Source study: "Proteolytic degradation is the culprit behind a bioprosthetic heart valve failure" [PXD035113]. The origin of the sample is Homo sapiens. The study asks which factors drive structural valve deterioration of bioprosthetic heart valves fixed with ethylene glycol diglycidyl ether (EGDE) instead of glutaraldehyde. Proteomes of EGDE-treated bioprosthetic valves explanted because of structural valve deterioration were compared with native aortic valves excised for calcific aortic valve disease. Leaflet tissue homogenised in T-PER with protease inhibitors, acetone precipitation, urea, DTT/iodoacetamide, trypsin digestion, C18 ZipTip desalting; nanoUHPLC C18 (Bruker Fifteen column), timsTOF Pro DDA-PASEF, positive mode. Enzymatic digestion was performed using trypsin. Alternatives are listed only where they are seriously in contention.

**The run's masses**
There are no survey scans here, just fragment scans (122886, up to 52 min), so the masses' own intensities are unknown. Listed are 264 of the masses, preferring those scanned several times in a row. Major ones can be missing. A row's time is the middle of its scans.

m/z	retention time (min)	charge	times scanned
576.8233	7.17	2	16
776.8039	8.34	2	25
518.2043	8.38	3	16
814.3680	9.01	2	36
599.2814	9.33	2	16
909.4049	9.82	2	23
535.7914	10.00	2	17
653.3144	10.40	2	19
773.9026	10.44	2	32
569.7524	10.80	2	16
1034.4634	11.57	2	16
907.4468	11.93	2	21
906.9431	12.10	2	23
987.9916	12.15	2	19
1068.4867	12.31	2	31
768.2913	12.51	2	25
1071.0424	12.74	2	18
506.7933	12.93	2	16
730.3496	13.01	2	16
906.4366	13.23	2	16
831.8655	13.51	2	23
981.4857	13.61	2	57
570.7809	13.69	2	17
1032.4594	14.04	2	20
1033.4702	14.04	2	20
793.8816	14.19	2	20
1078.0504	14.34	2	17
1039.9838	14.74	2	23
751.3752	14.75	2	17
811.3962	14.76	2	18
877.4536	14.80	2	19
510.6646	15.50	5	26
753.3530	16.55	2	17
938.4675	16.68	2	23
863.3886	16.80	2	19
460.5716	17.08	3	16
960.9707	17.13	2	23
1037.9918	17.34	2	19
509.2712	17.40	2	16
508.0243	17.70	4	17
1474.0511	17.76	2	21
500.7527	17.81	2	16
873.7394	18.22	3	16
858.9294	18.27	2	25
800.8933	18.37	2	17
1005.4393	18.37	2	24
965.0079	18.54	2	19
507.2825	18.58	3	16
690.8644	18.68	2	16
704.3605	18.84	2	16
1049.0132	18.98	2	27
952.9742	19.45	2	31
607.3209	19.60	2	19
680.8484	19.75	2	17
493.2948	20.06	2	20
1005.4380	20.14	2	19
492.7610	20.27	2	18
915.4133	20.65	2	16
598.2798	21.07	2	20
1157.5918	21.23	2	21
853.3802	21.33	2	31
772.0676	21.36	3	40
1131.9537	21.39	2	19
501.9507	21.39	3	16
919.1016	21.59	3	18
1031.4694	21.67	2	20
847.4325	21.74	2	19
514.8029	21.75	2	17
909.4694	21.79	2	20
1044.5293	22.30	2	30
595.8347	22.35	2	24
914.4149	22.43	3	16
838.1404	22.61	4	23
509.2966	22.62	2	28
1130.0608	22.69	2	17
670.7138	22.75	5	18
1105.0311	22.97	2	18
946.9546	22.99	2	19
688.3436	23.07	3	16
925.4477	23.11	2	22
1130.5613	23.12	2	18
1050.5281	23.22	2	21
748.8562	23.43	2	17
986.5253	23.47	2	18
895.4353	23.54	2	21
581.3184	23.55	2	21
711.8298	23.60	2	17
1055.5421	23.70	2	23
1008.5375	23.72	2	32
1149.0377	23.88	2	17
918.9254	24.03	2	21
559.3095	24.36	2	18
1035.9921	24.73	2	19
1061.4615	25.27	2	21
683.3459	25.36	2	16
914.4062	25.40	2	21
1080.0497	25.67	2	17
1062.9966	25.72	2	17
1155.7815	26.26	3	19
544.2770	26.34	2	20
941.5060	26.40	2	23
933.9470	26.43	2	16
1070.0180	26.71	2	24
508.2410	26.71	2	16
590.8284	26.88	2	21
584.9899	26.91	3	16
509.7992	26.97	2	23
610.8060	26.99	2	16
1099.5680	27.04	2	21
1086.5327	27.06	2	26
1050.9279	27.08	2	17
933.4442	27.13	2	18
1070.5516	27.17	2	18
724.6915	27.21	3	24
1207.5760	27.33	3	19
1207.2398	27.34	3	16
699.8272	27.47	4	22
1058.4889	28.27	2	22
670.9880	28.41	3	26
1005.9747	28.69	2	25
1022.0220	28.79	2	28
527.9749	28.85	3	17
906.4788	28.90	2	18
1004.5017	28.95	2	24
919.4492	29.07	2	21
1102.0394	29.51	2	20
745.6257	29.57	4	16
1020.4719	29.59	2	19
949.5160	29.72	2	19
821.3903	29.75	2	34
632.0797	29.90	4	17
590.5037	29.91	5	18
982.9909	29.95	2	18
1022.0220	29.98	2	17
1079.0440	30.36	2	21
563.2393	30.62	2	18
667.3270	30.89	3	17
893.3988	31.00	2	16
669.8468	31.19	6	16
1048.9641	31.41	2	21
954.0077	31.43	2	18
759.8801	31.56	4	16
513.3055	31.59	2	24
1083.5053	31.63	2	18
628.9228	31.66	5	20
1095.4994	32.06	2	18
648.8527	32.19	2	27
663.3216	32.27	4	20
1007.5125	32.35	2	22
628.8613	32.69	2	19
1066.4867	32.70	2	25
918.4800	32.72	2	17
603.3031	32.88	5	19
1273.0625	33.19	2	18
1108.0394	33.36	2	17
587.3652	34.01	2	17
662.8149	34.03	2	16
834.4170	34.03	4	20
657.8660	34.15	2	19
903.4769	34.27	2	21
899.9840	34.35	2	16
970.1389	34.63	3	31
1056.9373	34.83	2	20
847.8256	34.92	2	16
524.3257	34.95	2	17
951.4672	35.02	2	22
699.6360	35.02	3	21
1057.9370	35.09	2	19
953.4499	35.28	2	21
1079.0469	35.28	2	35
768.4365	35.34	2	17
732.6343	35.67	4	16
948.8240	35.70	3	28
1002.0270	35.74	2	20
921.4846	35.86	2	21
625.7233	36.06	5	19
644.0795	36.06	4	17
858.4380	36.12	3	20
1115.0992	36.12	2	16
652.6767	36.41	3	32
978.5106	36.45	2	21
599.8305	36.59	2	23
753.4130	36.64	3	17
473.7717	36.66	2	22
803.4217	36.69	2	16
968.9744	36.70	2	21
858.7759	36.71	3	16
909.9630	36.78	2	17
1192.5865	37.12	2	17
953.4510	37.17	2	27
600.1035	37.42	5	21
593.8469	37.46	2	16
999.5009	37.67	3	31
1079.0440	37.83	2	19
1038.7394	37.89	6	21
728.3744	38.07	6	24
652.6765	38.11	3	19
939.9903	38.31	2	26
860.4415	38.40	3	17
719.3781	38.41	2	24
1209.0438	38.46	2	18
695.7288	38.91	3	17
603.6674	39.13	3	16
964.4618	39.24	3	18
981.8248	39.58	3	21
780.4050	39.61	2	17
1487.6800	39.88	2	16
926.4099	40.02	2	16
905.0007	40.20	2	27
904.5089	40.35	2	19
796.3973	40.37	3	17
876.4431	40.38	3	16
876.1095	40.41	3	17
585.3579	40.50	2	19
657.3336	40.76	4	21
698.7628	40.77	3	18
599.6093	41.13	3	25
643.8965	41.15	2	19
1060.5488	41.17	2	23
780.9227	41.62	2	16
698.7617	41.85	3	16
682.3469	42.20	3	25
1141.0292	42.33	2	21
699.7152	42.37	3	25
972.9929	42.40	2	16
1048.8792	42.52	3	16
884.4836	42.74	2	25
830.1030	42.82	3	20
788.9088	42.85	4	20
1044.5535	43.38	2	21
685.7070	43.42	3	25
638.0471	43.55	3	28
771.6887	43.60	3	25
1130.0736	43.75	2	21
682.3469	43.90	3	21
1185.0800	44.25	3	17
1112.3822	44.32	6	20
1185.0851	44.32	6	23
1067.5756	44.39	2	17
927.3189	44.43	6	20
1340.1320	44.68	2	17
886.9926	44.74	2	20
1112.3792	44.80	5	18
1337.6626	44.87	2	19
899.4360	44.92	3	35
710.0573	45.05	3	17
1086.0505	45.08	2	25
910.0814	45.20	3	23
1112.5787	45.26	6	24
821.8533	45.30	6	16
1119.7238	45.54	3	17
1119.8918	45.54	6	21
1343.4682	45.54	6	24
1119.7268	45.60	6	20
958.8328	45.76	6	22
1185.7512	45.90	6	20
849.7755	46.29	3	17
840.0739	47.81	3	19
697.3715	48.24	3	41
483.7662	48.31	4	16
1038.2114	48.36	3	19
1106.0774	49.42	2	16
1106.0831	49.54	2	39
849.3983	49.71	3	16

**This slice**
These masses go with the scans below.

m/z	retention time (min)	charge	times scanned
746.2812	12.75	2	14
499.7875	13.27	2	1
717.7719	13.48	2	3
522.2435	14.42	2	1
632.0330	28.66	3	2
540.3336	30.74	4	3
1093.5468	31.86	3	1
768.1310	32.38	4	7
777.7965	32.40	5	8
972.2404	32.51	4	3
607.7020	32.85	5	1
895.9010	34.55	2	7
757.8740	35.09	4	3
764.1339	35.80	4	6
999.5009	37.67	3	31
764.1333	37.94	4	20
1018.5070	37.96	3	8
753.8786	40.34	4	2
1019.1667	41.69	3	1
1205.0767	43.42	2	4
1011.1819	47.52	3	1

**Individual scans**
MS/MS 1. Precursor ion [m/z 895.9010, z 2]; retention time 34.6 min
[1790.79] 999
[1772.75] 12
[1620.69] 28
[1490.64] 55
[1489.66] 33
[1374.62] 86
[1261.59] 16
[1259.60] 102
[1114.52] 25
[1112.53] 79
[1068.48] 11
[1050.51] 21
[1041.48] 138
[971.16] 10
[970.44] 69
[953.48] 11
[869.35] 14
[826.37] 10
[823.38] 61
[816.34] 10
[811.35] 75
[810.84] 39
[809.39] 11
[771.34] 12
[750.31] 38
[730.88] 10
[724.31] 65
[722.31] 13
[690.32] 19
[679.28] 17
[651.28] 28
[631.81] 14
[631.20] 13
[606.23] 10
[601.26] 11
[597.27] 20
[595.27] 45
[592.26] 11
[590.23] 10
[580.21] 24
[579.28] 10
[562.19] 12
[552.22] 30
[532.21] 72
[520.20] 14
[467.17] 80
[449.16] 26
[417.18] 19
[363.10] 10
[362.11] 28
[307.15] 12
Possible sequences:
1. AVMDDFAAFVEKC(cam)C(cam)K (prob. 0.99)
Labelled peaks: 307.15 [y2], 417.18 [b4], 449.16 [y3-18], 467.17 [y3], 532.21 [b5], 595.27 [y4], 651.28 [a6], 679.28 [b6], 724.31 [y5], 750.31 [b7], 810.84 [y13^2], 823.38 [y6], 970.44 [y7], 1041.48 [y8], 1112.53 [y9], 1259.60 [y10], 1374.62 [y11], 1489.66 [y12], 1620.69 [y13], 1790.79 [parent]

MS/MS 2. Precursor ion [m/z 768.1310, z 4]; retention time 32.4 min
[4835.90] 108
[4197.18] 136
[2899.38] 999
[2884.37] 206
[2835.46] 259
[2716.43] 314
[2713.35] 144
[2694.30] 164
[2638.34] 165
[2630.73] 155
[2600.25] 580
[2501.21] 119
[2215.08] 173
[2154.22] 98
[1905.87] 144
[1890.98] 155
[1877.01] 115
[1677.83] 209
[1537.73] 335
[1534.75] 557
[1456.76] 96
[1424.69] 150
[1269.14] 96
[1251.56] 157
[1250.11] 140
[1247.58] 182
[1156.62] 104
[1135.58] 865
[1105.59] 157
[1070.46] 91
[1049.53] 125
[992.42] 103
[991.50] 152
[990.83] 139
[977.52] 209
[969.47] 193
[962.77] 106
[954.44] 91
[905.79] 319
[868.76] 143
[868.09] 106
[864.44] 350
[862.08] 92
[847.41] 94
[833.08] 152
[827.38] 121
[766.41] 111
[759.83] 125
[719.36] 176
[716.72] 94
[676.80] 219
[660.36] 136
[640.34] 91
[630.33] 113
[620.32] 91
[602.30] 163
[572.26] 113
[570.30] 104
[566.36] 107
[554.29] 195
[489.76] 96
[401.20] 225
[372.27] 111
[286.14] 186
Possible sequences:
1. VADALTNAVAHVDDM(ox)PNALSALSDLH(cam)AHK (prob. 0.30)
2. VADALTNAVAHVDDM(ox)PNALSALSDLHAH(cam)K (prob. 0.30)
3. VADALTNAVAHVDDM(ox)PNALSALSD(cam)LHAHK (prob. 0.10)
Same sequence; the site is what is uncertain.
Labelled peaks (first sequence): 286.14 [b3], 630.33 [b13-18^2], 660.36 [y12^2], 847.41 [y7-17], 864.44 [y7], 905.79 [b26^3], 954.44 [y17^2], 977.52 [y8], 990.83 [y28^3], 1135.58 [y10], 1250.11 [y23^2], 1677.83 [y15], 2215.08 [y20], 2600.25 [y24], 2713.35 [y25], 2899.38 [y27]

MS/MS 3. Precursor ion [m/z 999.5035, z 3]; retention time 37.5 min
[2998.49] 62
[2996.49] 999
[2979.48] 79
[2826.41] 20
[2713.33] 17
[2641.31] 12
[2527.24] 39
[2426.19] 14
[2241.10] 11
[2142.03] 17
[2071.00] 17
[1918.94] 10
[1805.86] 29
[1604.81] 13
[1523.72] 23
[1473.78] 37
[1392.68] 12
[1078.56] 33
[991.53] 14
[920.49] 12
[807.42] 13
Possible sequences:
1. VADALTNAVAHVDDMPNALSALSDLHAHK (prob. 0.99)
Labelled peaks: 807.42 [y7], 920.49 [y8], 991.53 [y9], 1078.56 [y10], 1392.68 [b14], 1473.78 [y14], 1523.72 [b15], 1604.81 [y15], 1805.86 [b18], 1918.94 [b19], 2071.00 [y19], 2142.03 [y20], 2241.10 [y21], 2426.19 [y23], 2527.24 [y24], 2713.33 [b27], 2826.41 [y27], 2996.49 [parent]

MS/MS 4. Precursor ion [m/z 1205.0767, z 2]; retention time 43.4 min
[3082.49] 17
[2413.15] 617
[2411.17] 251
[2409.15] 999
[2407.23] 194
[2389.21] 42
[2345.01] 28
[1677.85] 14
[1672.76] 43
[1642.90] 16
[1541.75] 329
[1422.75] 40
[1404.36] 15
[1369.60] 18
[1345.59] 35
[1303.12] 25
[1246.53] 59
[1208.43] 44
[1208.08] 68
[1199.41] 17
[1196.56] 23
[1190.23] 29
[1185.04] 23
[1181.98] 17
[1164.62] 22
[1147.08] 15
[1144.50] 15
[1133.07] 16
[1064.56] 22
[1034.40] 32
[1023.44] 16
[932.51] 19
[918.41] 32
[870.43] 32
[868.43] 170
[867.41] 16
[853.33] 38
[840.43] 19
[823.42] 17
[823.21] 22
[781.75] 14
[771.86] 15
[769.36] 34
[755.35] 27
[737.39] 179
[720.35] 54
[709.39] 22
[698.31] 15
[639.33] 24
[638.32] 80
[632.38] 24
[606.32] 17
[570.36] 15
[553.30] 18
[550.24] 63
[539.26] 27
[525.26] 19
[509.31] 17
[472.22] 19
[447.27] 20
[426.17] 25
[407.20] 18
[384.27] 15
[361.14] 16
Possible sequences:
1. LVDFYVMPVVNVDGYDYSWK (prob. 0.90)
Labelled peaks: 426.17 [int DFY], 638.32 [b5], 698.31 [y5], 709.39 [a6], 737.39 [b6], 840.43 [a7], 868.43 [b7], 918.41 [y7], 1064.56 [b9], 1196.56 [parent-17^2], 1246.53 [y10], 1345.59 [y11], 1541.75 [y13], 1672.76 [y14], 2409.15 [parent]

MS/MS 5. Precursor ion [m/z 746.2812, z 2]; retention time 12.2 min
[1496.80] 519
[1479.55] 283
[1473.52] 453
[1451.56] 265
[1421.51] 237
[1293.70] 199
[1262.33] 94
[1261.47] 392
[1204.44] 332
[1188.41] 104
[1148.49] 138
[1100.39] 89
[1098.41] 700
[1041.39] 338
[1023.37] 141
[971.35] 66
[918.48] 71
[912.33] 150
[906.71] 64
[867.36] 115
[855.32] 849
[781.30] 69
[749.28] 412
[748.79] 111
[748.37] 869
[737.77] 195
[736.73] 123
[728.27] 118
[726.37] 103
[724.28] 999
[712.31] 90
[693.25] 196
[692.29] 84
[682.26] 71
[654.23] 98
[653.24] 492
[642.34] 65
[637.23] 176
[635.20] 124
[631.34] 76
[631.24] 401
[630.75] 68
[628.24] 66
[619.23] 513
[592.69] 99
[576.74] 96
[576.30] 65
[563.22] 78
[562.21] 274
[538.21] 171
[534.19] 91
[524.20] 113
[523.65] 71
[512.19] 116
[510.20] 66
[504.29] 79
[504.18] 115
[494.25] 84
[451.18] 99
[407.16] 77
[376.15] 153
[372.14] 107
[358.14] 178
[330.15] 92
Possible sequences:
1. ETYGE(cam)MADC(cam)C(cam)AK (prob. 0.70)
2. ETYGEM(cam)ADC(cam)C(cam)AK (prob. 0.05)
Same sequence; the site is what is uncertain.
Labelled peaks (first sequence): 376.15 [b3-18], 407.16 [int YGE(cam)], 451.18 [b4], 504.18 [int E(cam)MAD], 512.19 [y8-18^2], 538.21 [y4], 619.23 [b5-18], 631.24 [y10^2], 653.24 [y5], 724.28 [y6], 737.77 [parent-17^2], 855.32 [y7], 1023.37 [y8-18], 1041.39 [y8], 1098.41 [y9], 1261.47 [y10]

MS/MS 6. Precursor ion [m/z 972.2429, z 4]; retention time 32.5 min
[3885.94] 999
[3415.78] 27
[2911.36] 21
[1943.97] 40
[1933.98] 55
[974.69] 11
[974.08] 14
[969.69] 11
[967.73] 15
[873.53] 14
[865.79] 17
Possible sequences:
1. SFVHLEPMSHELPC(cam)GHTQTVQAHYILN(deam)GGTLLGLK (prob. 0.35)
2. SFVHLEPMSHELPC(cam)GHTQTVQAHYILNGGTLLGLK picked at isotope +1 (prob. 0.15)
Labelled peaks (first sequence): 967.73 [parent-18^4], 3415.78 [y31], 3885.94 [parent]

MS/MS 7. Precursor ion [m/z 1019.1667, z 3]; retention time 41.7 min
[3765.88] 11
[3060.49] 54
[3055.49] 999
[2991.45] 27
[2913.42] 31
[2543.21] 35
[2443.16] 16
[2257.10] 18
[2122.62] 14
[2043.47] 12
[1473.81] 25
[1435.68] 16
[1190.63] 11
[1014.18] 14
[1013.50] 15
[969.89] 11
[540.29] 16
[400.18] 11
Possible sequences:
1. (carb)-VADALTNAVAHVDDM(ox)PNALSALSDLHAHK (prob. 0.35)
Labelled peaks: 400.18 [b4], 1013.50 [parent-17^3], 1435.68 [b14], 2257.10 [y21], 2543.21 [y24], 2913.42 [y28], 3055.49 [parent]

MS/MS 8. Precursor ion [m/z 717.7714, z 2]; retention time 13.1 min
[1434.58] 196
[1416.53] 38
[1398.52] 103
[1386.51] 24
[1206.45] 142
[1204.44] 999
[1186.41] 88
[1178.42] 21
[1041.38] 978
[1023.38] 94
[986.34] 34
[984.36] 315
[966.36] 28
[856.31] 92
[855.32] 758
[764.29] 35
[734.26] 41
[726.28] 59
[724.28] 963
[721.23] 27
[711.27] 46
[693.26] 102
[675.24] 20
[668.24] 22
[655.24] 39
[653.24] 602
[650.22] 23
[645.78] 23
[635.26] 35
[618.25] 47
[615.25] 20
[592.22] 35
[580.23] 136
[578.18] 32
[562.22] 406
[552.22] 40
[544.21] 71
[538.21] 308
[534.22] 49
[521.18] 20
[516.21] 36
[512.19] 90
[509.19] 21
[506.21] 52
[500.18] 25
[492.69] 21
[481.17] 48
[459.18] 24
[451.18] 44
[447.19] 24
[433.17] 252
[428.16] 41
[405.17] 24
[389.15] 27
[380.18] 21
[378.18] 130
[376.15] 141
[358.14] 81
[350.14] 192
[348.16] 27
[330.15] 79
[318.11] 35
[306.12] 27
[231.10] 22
Possible sequences:
1. ETYGEMADC(cam)C(cam)AK (prob. 0.99)
Labelled peaks: 231.10 [b2], 318.11 [int GEM], 350.14 [int YGE], 376.15 [b3-18], 378.18 [y3], 389.15 [int GEMA], 428.16 [y7^2], 433.17 [b4-18], 451.18 [b4], 481.17 [int YGEM], 512.19 [y9-18^2], 521.18 [y4-17], 538.21 [y4], 562.22 [b5-18], 580.23 [b5], 653.24 [y5], 693.26 [b6-18], 711.27 [b6], 724.28 [y6], 764.29 [b7-18], 855.32 [y7], 966.36 [y8-18], 984.36 [y8], 1023.38 [y9-18], 1041.38 [y9], 1204.44 [y10]

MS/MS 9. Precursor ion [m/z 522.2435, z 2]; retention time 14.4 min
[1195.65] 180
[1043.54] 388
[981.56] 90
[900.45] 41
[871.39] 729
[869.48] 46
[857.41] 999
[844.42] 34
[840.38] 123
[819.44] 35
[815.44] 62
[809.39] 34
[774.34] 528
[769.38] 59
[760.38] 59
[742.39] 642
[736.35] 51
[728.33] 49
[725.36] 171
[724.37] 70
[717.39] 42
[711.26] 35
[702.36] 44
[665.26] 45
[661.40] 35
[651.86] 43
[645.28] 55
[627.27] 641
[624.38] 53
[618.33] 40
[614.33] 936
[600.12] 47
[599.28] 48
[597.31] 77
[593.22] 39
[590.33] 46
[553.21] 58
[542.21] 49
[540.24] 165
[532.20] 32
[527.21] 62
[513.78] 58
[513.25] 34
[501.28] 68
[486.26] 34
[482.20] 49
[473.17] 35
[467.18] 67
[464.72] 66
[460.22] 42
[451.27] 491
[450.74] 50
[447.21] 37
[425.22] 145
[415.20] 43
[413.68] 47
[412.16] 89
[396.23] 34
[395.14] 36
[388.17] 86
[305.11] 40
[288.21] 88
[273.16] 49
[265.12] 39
Possible sequences:
1. GEDQYYLR (prob. 0.99)
Labelled peaks: 288.21 [y2], 451.27 [y3], 593.22 [b5], 597.31 [y4-17], 614.33 [y4], 725.36 [y5-17], 742.39 [y5], 840.38 [y6-17], 857.41 [y6]

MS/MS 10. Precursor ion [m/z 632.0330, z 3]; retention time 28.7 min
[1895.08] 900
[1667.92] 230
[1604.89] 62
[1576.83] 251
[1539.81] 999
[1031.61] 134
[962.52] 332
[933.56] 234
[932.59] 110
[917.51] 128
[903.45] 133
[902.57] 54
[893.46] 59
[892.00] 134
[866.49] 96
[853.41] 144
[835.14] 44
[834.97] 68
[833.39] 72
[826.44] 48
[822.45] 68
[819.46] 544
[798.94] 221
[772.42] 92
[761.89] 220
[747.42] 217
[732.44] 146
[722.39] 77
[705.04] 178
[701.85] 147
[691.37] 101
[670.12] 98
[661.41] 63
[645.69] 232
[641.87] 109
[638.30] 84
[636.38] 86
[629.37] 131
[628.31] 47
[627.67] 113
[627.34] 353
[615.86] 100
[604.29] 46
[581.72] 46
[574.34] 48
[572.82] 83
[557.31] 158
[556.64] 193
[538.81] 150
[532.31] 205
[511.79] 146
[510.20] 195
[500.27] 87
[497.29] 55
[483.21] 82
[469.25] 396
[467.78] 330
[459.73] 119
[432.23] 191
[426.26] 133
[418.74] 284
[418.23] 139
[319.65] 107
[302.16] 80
Possible sequences:
1. IIKPC(cam)NHVLSLSFPIR (prob. 0.90)
Labelled peaks: 432.23 [b7^2], 532.31 [y4], 556.64 [y14^3], 572.82 [b10-18^2], 641.87 [y11^2], 732.44 [y6], 761.89 [y13-17^2], 819.46 [y7], 962.52 [b8], 1031.61 [y9], 1539.81 [y13], 1667.92 [y14]

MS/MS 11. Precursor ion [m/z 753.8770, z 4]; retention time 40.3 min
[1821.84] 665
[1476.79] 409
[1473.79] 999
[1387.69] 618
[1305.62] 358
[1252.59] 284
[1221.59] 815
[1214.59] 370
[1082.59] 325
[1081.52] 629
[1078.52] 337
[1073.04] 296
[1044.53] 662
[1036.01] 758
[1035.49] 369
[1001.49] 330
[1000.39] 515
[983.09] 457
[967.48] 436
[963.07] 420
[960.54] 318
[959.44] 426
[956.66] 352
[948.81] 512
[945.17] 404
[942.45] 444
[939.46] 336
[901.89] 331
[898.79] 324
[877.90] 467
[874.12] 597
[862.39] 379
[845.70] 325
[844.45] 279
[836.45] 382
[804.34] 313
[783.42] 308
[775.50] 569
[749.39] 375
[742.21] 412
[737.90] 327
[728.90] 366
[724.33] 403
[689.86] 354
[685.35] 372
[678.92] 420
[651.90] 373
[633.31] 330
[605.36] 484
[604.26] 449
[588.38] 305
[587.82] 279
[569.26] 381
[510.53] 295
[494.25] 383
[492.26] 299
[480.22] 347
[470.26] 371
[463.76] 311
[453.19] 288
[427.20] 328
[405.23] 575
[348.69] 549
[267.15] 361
Possible sequences:
1. VADALTNAVAHVDDM(ox)PNALSALSDLHAHK (prob. 0.30)
2. VADALTNAVAH(ox)VDDMPNALSALSDLHAHK (prob. 0.05)
Same sequence; the site is what is uncertain.
Labelled peaks (first sequence): 470.26 [b5], 492.26 [y4], 587.82 [y11-17^2], 605.36 [y5], 685.35 [b7], 749.39 [parent-18^4], 959.44 [b19-17^2], 1035.49 [y19-17^2], 1221.59 [y23^2], 1252.59 [b25-17^2], 1473.79 [y14], 1821.84 [b18]

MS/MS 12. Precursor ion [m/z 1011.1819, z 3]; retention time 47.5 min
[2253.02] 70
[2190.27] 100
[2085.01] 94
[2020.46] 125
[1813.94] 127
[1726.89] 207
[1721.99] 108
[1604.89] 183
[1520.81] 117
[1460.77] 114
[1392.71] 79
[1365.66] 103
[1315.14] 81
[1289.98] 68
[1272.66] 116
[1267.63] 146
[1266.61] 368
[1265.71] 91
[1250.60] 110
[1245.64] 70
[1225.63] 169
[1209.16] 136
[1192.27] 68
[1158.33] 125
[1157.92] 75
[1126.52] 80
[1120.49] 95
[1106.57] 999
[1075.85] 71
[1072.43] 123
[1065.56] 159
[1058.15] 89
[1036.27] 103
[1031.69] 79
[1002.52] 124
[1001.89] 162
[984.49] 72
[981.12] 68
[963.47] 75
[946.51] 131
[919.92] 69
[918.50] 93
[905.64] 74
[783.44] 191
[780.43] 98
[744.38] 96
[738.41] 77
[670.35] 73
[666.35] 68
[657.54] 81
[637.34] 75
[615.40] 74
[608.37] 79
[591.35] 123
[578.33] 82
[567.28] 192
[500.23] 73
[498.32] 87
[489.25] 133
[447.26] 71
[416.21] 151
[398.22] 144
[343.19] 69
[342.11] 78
Possible sequences:
1. YLVLFFYPLDFTFVC(cam)PTEIVAFSDK (prob. 0.90)
Labelled peaks: 567.28 [y5], 666.35 [y6], 783.44 [b6], 946.51 [b7], 1106.57 [y10], 1266.61 [y11], 1365.66 [y12]

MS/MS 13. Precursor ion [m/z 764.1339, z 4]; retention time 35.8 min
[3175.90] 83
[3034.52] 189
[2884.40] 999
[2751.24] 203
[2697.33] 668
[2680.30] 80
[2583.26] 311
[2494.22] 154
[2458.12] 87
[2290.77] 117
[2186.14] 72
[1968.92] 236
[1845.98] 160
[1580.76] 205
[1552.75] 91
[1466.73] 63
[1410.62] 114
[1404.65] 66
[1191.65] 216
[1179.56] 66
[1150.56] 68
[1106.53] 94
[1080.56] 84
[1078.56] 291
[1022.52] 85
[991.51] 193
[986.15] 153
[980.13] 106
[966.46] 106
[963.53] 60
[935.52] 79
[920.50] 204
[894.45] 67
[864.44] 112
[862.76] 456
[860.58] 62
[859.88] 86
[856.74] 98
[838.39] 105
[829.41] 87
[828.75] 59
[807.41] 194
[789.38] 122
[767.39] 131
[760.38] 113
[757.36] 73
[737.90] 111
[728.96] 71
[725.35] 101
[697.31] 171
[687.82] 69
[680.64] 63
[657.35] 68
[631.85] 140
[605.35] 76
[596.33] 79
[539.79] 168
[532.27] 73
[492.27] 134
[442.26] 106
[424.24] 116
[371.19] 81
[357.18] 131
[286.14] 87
Possible sequences:
1. VADALTNAVAH(cam)VDDMPNALSALSDLHAHK (prob. 0.15)
2. VADALTNAVAHVD(cam)DMPNALSALSDLHAHK (prob. 0.10)
3. VADALTNAVAHVDD(cam)MPNALSALSDLHAHK (prob. 0.10)
Same sequence; the site is what is uncertain.
Labelled peaks (first sequence): 286.14 [b3], 357.18 [b4], 371.19 [int ADAL], 492.27 [y4], 539.79 [y10^2], 596.33 [y11^2], 605.35 [y5], 631.85 [y12^2], 725.35 [b14^2], 807.41 [y7], 920.50 [y8], 1078.56 [y10], 1191.65 [y11], 1552.75 [a15], 1580.76 [b15], 2680.30 [y25-17], 2697.33 [y25]

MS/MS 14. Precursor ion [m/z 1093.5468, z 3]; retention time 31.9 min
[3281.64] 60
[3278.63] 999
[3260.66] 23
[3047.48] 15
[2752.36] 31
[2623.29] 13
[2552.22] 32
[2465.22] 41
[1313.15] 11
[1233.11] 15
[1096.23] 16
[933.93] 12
Possible sequences:
1. VSVQLEASPAFLAVPVEKEQAPHC(cam)IC(cam)AN(deam)GR (prob. 0.55)
Labelled peaks: 933.93 [y16^2], 1233.11 [y22^2], 2465.22 [y22], 2552.22 [y23], 2623.29 [y24], 2752.36 [y25], 3047.48 [b28], 3278.63 [parent]

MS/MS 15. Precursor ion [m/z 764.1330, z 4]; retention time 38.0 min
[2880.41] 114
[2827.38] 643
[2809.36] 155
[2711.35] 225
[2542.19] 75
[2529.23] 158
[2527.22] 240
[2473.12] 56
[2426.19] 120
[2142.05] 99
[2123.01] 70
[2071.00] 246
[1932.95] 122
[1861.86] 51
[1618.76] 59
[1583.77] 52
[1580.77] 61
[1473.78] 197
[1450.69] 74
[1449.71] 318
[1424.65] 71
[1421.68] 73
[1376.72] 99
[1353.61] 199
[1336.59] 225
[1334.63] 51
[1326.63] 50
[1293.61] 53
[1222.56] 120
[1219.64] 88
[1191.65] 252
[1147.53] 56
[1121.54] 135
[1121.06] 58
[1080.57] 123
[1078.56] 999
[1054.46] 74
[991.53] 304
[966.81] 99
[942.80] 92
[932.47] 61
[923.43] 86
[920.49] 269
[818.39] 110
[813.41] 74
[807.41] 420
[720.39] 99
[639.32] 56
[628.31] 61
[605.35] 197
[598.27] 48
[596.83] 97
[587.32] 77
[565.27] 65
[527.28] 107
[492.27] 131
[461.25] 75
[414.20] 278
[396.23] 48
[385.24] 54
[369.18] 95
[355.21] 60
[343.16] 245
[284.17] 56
Against scan 3, this peptide measures about 57.01 Da heavier. Recurring here: scan 3's y8, y9, y10, y14, y19, y20, y23 and y24. Shifted by that mass: that scan's b14 to 1449.71.
Possible sequences:
1. (cam)-VADALTNAVAHVDDMPNALSALSDLHAHK (prob. 0.70)
2. VAD(cam)ALTNAVAHVDDMPNALSALSDLHAHK (prob. 0.05)
Same sequence; the site is what is uncertain.
Labelled peaks (first sequence): 343.16 [b3], 355.21 [y3], 385.24 [int LSAL], 414.20 [b4], 492.27 [y4], 527.28 [b5], 587.32 [y11-18^2], 605.35 [y5], 720.39 [y6], 807.41 [y7], 813.41 [b8], 920.49 [y8], 923.43 [b18-17^2], 942.80 [y27^3], 991.53 [y9], 1078.56 [y10], 1121.06 [y21^2], 1191.65 [y11], 1219.64 [b12], 1376.72 [y13], 1449.71 [b14], 1473.78 [y14], 2071.00 [y19], 2142.05 [y20], 2426.19 [y23], 2527.22 [y24], 2711.35 [y26], 2809.36 [y27-17], 2880.41 [y28-17]

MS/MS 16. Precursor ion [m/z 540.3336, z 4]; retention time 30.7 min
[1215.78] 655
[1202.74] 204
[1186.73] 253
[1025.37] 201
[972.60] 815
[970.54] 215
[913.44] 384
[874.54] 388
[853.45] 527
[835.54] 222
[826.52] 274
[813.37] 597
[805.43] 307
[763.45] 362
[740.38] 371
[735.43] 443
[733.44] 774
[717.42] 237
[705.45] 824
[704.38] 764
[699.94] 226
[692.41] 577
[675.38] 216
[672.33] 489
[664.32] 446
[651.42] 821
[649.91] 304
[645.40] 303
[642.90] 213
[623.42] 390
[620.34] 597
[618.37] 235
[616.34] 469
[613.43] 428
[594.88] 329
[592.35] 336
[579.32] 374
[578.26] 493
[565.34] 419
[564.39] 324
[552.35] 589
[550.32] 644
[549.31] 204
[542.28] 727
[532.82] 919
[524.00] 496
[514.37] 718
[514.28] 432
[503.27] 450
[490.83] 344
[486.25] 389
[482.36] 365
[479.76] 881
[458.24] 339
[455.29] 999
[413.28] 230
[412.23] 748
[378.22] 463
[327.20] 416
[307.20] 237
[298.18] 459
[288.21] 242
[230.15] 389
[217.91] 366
Possible sequences:
1. GLHLQALKPTKPGLLPSLFK (prob. 0.60)
Labelled peaks: 549.31 [b5], 592.35 [y11-17^2], 620.34 [b6], 642.90 [b12^2], 733.44 [b7], 874.54 [y8]

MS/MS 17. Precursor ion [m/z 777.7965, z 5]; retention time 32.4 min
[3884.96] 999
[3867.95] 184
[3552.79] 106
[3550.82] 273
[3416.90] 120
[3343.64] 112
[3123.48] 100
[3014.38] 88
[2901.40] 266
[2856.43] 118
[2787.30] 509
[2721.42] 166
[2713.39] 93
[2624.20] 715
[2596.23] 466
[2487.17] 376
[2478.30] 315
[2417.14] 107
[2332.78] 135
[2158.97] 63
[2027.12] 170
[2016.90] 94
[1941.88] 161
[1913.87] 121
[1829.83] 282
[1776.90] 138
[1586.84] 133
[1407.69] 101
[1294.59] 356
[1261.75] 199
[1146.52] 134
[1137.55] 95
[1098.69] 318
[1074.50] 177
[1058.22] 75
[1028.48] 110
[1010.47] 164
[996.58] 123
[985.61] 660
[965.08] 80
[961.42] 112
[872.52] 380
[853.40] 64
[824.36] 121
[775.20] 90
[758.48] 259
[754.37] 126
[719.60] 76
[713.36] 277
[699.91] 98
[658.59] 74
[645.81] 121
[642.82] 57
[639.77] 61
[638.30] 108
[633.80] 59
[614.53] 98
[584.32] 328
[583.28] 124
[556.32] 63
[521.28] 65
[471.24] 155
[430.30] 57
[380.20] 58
Possible sequences:
1. SFVHLEPMSHELPC(cam)GHTQTVQAHYILNGGTLLGLK (prob. 0.90)
Labelled peaks: 380.20 [int HLE], 430.30 [y4], 471.24 [b4], 583.28 [b10^2], 584.32 [b5], 699.91 [y13^2], 713.36 [b6], 758.48 [y8], 872.52 [y9], 985.61 [y10], 1010.47 [b9-18], 1028.48 [b9], 1058.22 [y29^3], 1098.69 [y11], 1261.75 [y12], 1294.59 [b11], 1407.69 [b12], 1586.84 [y29^2], 1941.88 [b17-18], 2027.12 [y19], 2478.30 [y23], 2487.17 [b22], 2596.23 [a23], 2624.20 [b23], 2787.30 [b24], 3884.96 [parent]

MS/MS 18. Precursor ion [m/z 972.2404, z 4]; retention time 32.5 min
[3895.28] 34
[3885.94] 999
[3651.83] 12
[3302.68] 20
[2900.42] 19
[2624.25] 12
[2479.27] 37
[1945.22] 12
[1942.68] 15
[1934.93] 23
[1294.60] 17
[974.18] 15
Possible sequences:
1. SFVHLEPMSHELPC(cam)GHTQTVQAHYILN(deam)GGTLLGLK (prob. 0.35)
Labelled peaks: 1294.60 [b11], 2479.27 [y23], 2624.25 [b23], 2900.42 [b25], 3302.68 [y30], 3651.83 [y33]

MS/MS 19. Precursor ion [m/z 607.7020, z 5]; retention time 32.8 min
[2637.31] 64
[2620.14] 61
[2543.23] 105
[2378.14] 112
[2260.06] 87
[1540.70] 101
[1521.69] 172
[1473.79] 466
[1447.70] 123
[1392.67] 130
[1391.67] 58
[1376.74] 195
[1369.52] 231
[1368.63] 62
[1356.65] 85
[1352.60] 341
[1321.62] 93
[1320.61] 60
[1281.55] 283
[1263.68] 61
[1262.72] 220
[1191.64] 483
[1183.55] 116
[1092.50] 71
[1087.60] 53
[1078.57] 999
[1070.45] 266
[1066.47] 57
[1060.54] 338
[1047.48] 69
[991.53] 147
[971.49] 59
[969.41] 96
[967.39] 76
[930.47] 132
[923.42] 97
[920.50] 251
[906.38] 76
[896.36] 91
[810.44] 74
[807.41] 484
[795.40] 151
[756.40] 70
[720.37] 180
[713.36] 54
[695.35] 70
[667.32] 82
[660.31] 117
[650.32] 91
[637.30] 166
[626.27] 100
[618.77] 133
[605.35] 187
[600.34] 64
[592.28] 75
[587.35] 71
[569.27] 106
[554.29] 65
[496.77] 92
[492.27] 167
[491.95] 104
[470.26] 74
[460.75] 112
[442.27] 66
Possible sequences:
1. VADALTNAVAHVDDM(ox)PNALSALSDLHAHK and a sodium ion in place of a proton (+21.982 Da), position not fixed by the fragments (prob. 0.40)
Labelled peaks: 442.27 [a5], 460.75 [y8^2], 470.26 [b5], 492.27 [y4], 605.35 [y5], 650.32 [b13^2], 720.37 [y6], 756.40 [b8], 807.41 [y7], 920.50 [y8], 991.53 [y9], 1060.54 [y10-18], 1078.57 [y10], 1191.64 [y11], 1376.74 [y13], 1473.79 [y14], 2543.23 [b25]

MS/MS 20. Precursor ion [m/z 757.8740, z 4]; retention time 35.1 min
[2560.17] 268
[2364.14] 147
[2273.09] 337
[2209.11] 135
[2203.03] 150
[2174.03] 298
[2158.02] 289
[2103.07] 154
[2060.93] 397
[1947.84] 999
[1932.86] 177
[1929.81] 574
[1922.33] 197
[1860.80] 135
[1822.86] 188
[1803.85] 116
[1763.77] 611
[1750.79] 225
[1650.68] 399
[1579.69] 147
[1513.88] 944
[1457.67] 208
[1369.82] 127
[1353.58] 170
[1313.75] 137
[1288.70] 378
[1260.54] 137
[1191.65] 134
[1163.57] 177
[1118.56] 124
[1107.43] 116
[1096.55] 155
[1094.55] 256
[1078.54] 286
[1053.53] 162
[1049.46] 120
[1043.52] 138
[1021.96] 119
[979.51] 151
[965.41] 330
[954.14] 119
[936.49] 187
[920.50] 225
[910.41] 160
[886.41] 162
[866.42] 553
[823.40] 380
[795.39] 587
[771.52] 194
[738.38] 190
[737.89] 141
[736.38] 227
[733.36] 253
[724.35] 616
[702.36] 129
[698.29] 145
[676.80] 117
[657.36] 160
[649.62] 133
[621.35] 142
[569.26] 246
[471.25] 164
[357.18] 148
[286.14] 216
Possible sequences:
1. VADALTNAVAHVDDM(ox)PNALSALSDLHAH(ox)K (prob. 0.15)
2. VADALTNAVAHVDDM(ox)PNALSALSDLH(ox)AHK (prob. 0.15)
Same sequence; the site is what is uncertain.
Labelled peaks (first sequence): 286.14 [b3], 357.18 [b4], 621.35 [y5], 738.38 [b8-18], 823.40 [y7], 936.49 [y8], 1094.55 [y10], 1163.57 [y22-18^2], 1750.79 [b17], 2174.03 [y20], 2209.11 [y21-64], 2273.09 [y21]

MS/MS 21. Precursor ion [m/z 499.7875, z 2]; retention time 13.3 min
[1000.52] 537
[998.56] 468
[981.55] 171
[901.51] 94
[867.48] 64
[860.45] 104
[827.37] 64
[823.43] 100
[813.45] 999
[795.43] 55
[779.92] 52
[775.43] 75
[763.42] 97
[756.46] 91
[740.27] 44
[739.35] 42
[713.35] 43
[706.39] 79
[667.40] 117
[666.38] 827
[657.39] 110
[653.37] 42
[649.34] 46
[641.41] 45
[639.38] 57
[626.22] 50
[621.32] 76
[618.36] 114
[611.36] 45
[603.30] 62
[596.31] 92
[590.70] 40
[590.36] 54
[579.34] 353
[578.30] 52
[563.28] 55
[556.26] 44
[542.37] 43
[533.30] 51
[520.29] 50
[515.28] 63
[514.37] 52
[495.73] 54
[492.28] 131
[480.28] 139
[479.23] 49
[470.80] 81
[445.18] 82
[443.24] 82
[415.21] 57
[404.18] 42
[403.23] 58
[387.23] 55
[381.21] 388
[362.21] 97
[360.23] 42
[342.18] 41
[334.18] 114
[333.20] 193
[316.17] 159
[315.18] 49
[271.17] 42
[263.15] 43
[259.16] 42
Possible sequences:
1. GKFSVVYAK (prob. 0.99)
Labelled peaks: 315.18 [b3-18], 362.21 [int VVY], 381.21 [y3], 480.28 [y4], 579.34 [y5], 590.36 [a6], 618.36 [b6], 666.38 [y6], 763.42 [b7-18], 795.43 [y7-18], 813.45 [y7]

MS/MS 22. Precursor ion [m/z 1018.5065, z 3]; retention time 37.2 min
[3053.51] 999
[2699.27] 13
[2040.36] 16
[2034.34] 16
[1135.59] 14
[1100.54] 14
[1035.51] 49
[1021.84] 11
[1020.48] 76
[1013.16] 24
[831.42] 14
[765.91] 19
Possible sequences:
1. VADALTNAVAHVDDMPNALSALSDLH(cam)AHK (prob. 0.15)
2. VADALTNAVAHVDDMPNALSALSDLHAH(cam)K (prob. 0.15)
Same sequence; the site is what is uncertain.
Labelled peaks (first sequence): 765.91 [y14^2], 831.42 [y15^2], 1135.59 [y10], 2699.27 [b26], 3053.51 [parent]

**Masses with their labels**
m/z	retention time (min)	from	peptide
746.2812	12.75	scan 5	ETYGE(cam)MADC(cam)C(cam)AK (uncertain)
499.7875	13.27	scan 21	GKFSVVYAK
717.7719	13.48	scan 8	ETYGEMADC(cam)C(cam)AK
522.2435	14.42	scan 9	GEDQYYLR
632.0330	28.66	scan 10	IIKPC(cam)NHVLSLSFPIR
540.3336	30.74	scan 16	GLHLQALKPTKPGLLPSLFK (uncertain)
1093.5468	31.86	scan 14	VSVQLEASPAFLAVPVEKEQAPHC(cam)IC(cam)AN(deam)GR (uncertain)
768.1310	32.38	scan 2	VADALTNAVAHVDDM(ox)PNALSALSDLH(cam)AHK (only a guess)
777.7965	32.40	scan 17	SFVHLEPMSHELPC(cam)GHTQTVQAHYILNGGTLLGLK
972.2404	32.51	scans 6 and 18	SFVHLEPMSHELPC(cam)GHTQTVQAHYILN(deam)GGTLLGLK (only a guess)
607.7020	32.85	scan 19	VADALTNAVAHVDDM(ox)PNALSALSDLHAHK and a sodium ion in place of a proton (+21.982 Da), position not fixed by the fragments (only a guess)
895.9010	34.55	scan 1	AVMDDFAAFVEKC(cam)C(cam)K
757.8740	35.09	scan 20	VADALTNAVAHVDDM(ox)PNALSALSDLHAH(ox)K (only a guess)
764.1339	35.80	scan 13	VADALTNAVAH(cam)VDDMPNALSALSDLHAHK (only a guess)
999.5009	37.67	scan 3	VADALTNAVAHVDDMPNALSALSDLHAHK
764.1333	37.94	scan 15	(cam)-VADALTNAVAHVDDMPNALSALSDLHAHK (uncertain)
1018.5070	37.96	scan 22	VADALTNAVAHVDDMPNALSALSDLH(cam)AHK (only a guess)
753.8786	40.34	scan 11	VADALTNAVAHVDDM(ox)PNALSALSDLHAHK (only a guess)
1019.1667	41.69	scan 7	(carb)-VADALTNAVAHVDDM(ox)PNALSALSDLHAHK (only a guess)
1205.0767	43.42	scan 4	LVDFYVMPVVNVDGYDYSWK
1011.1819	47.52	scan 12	YLVLFFYPLDFTFVC(cam)PTEIVAFSDK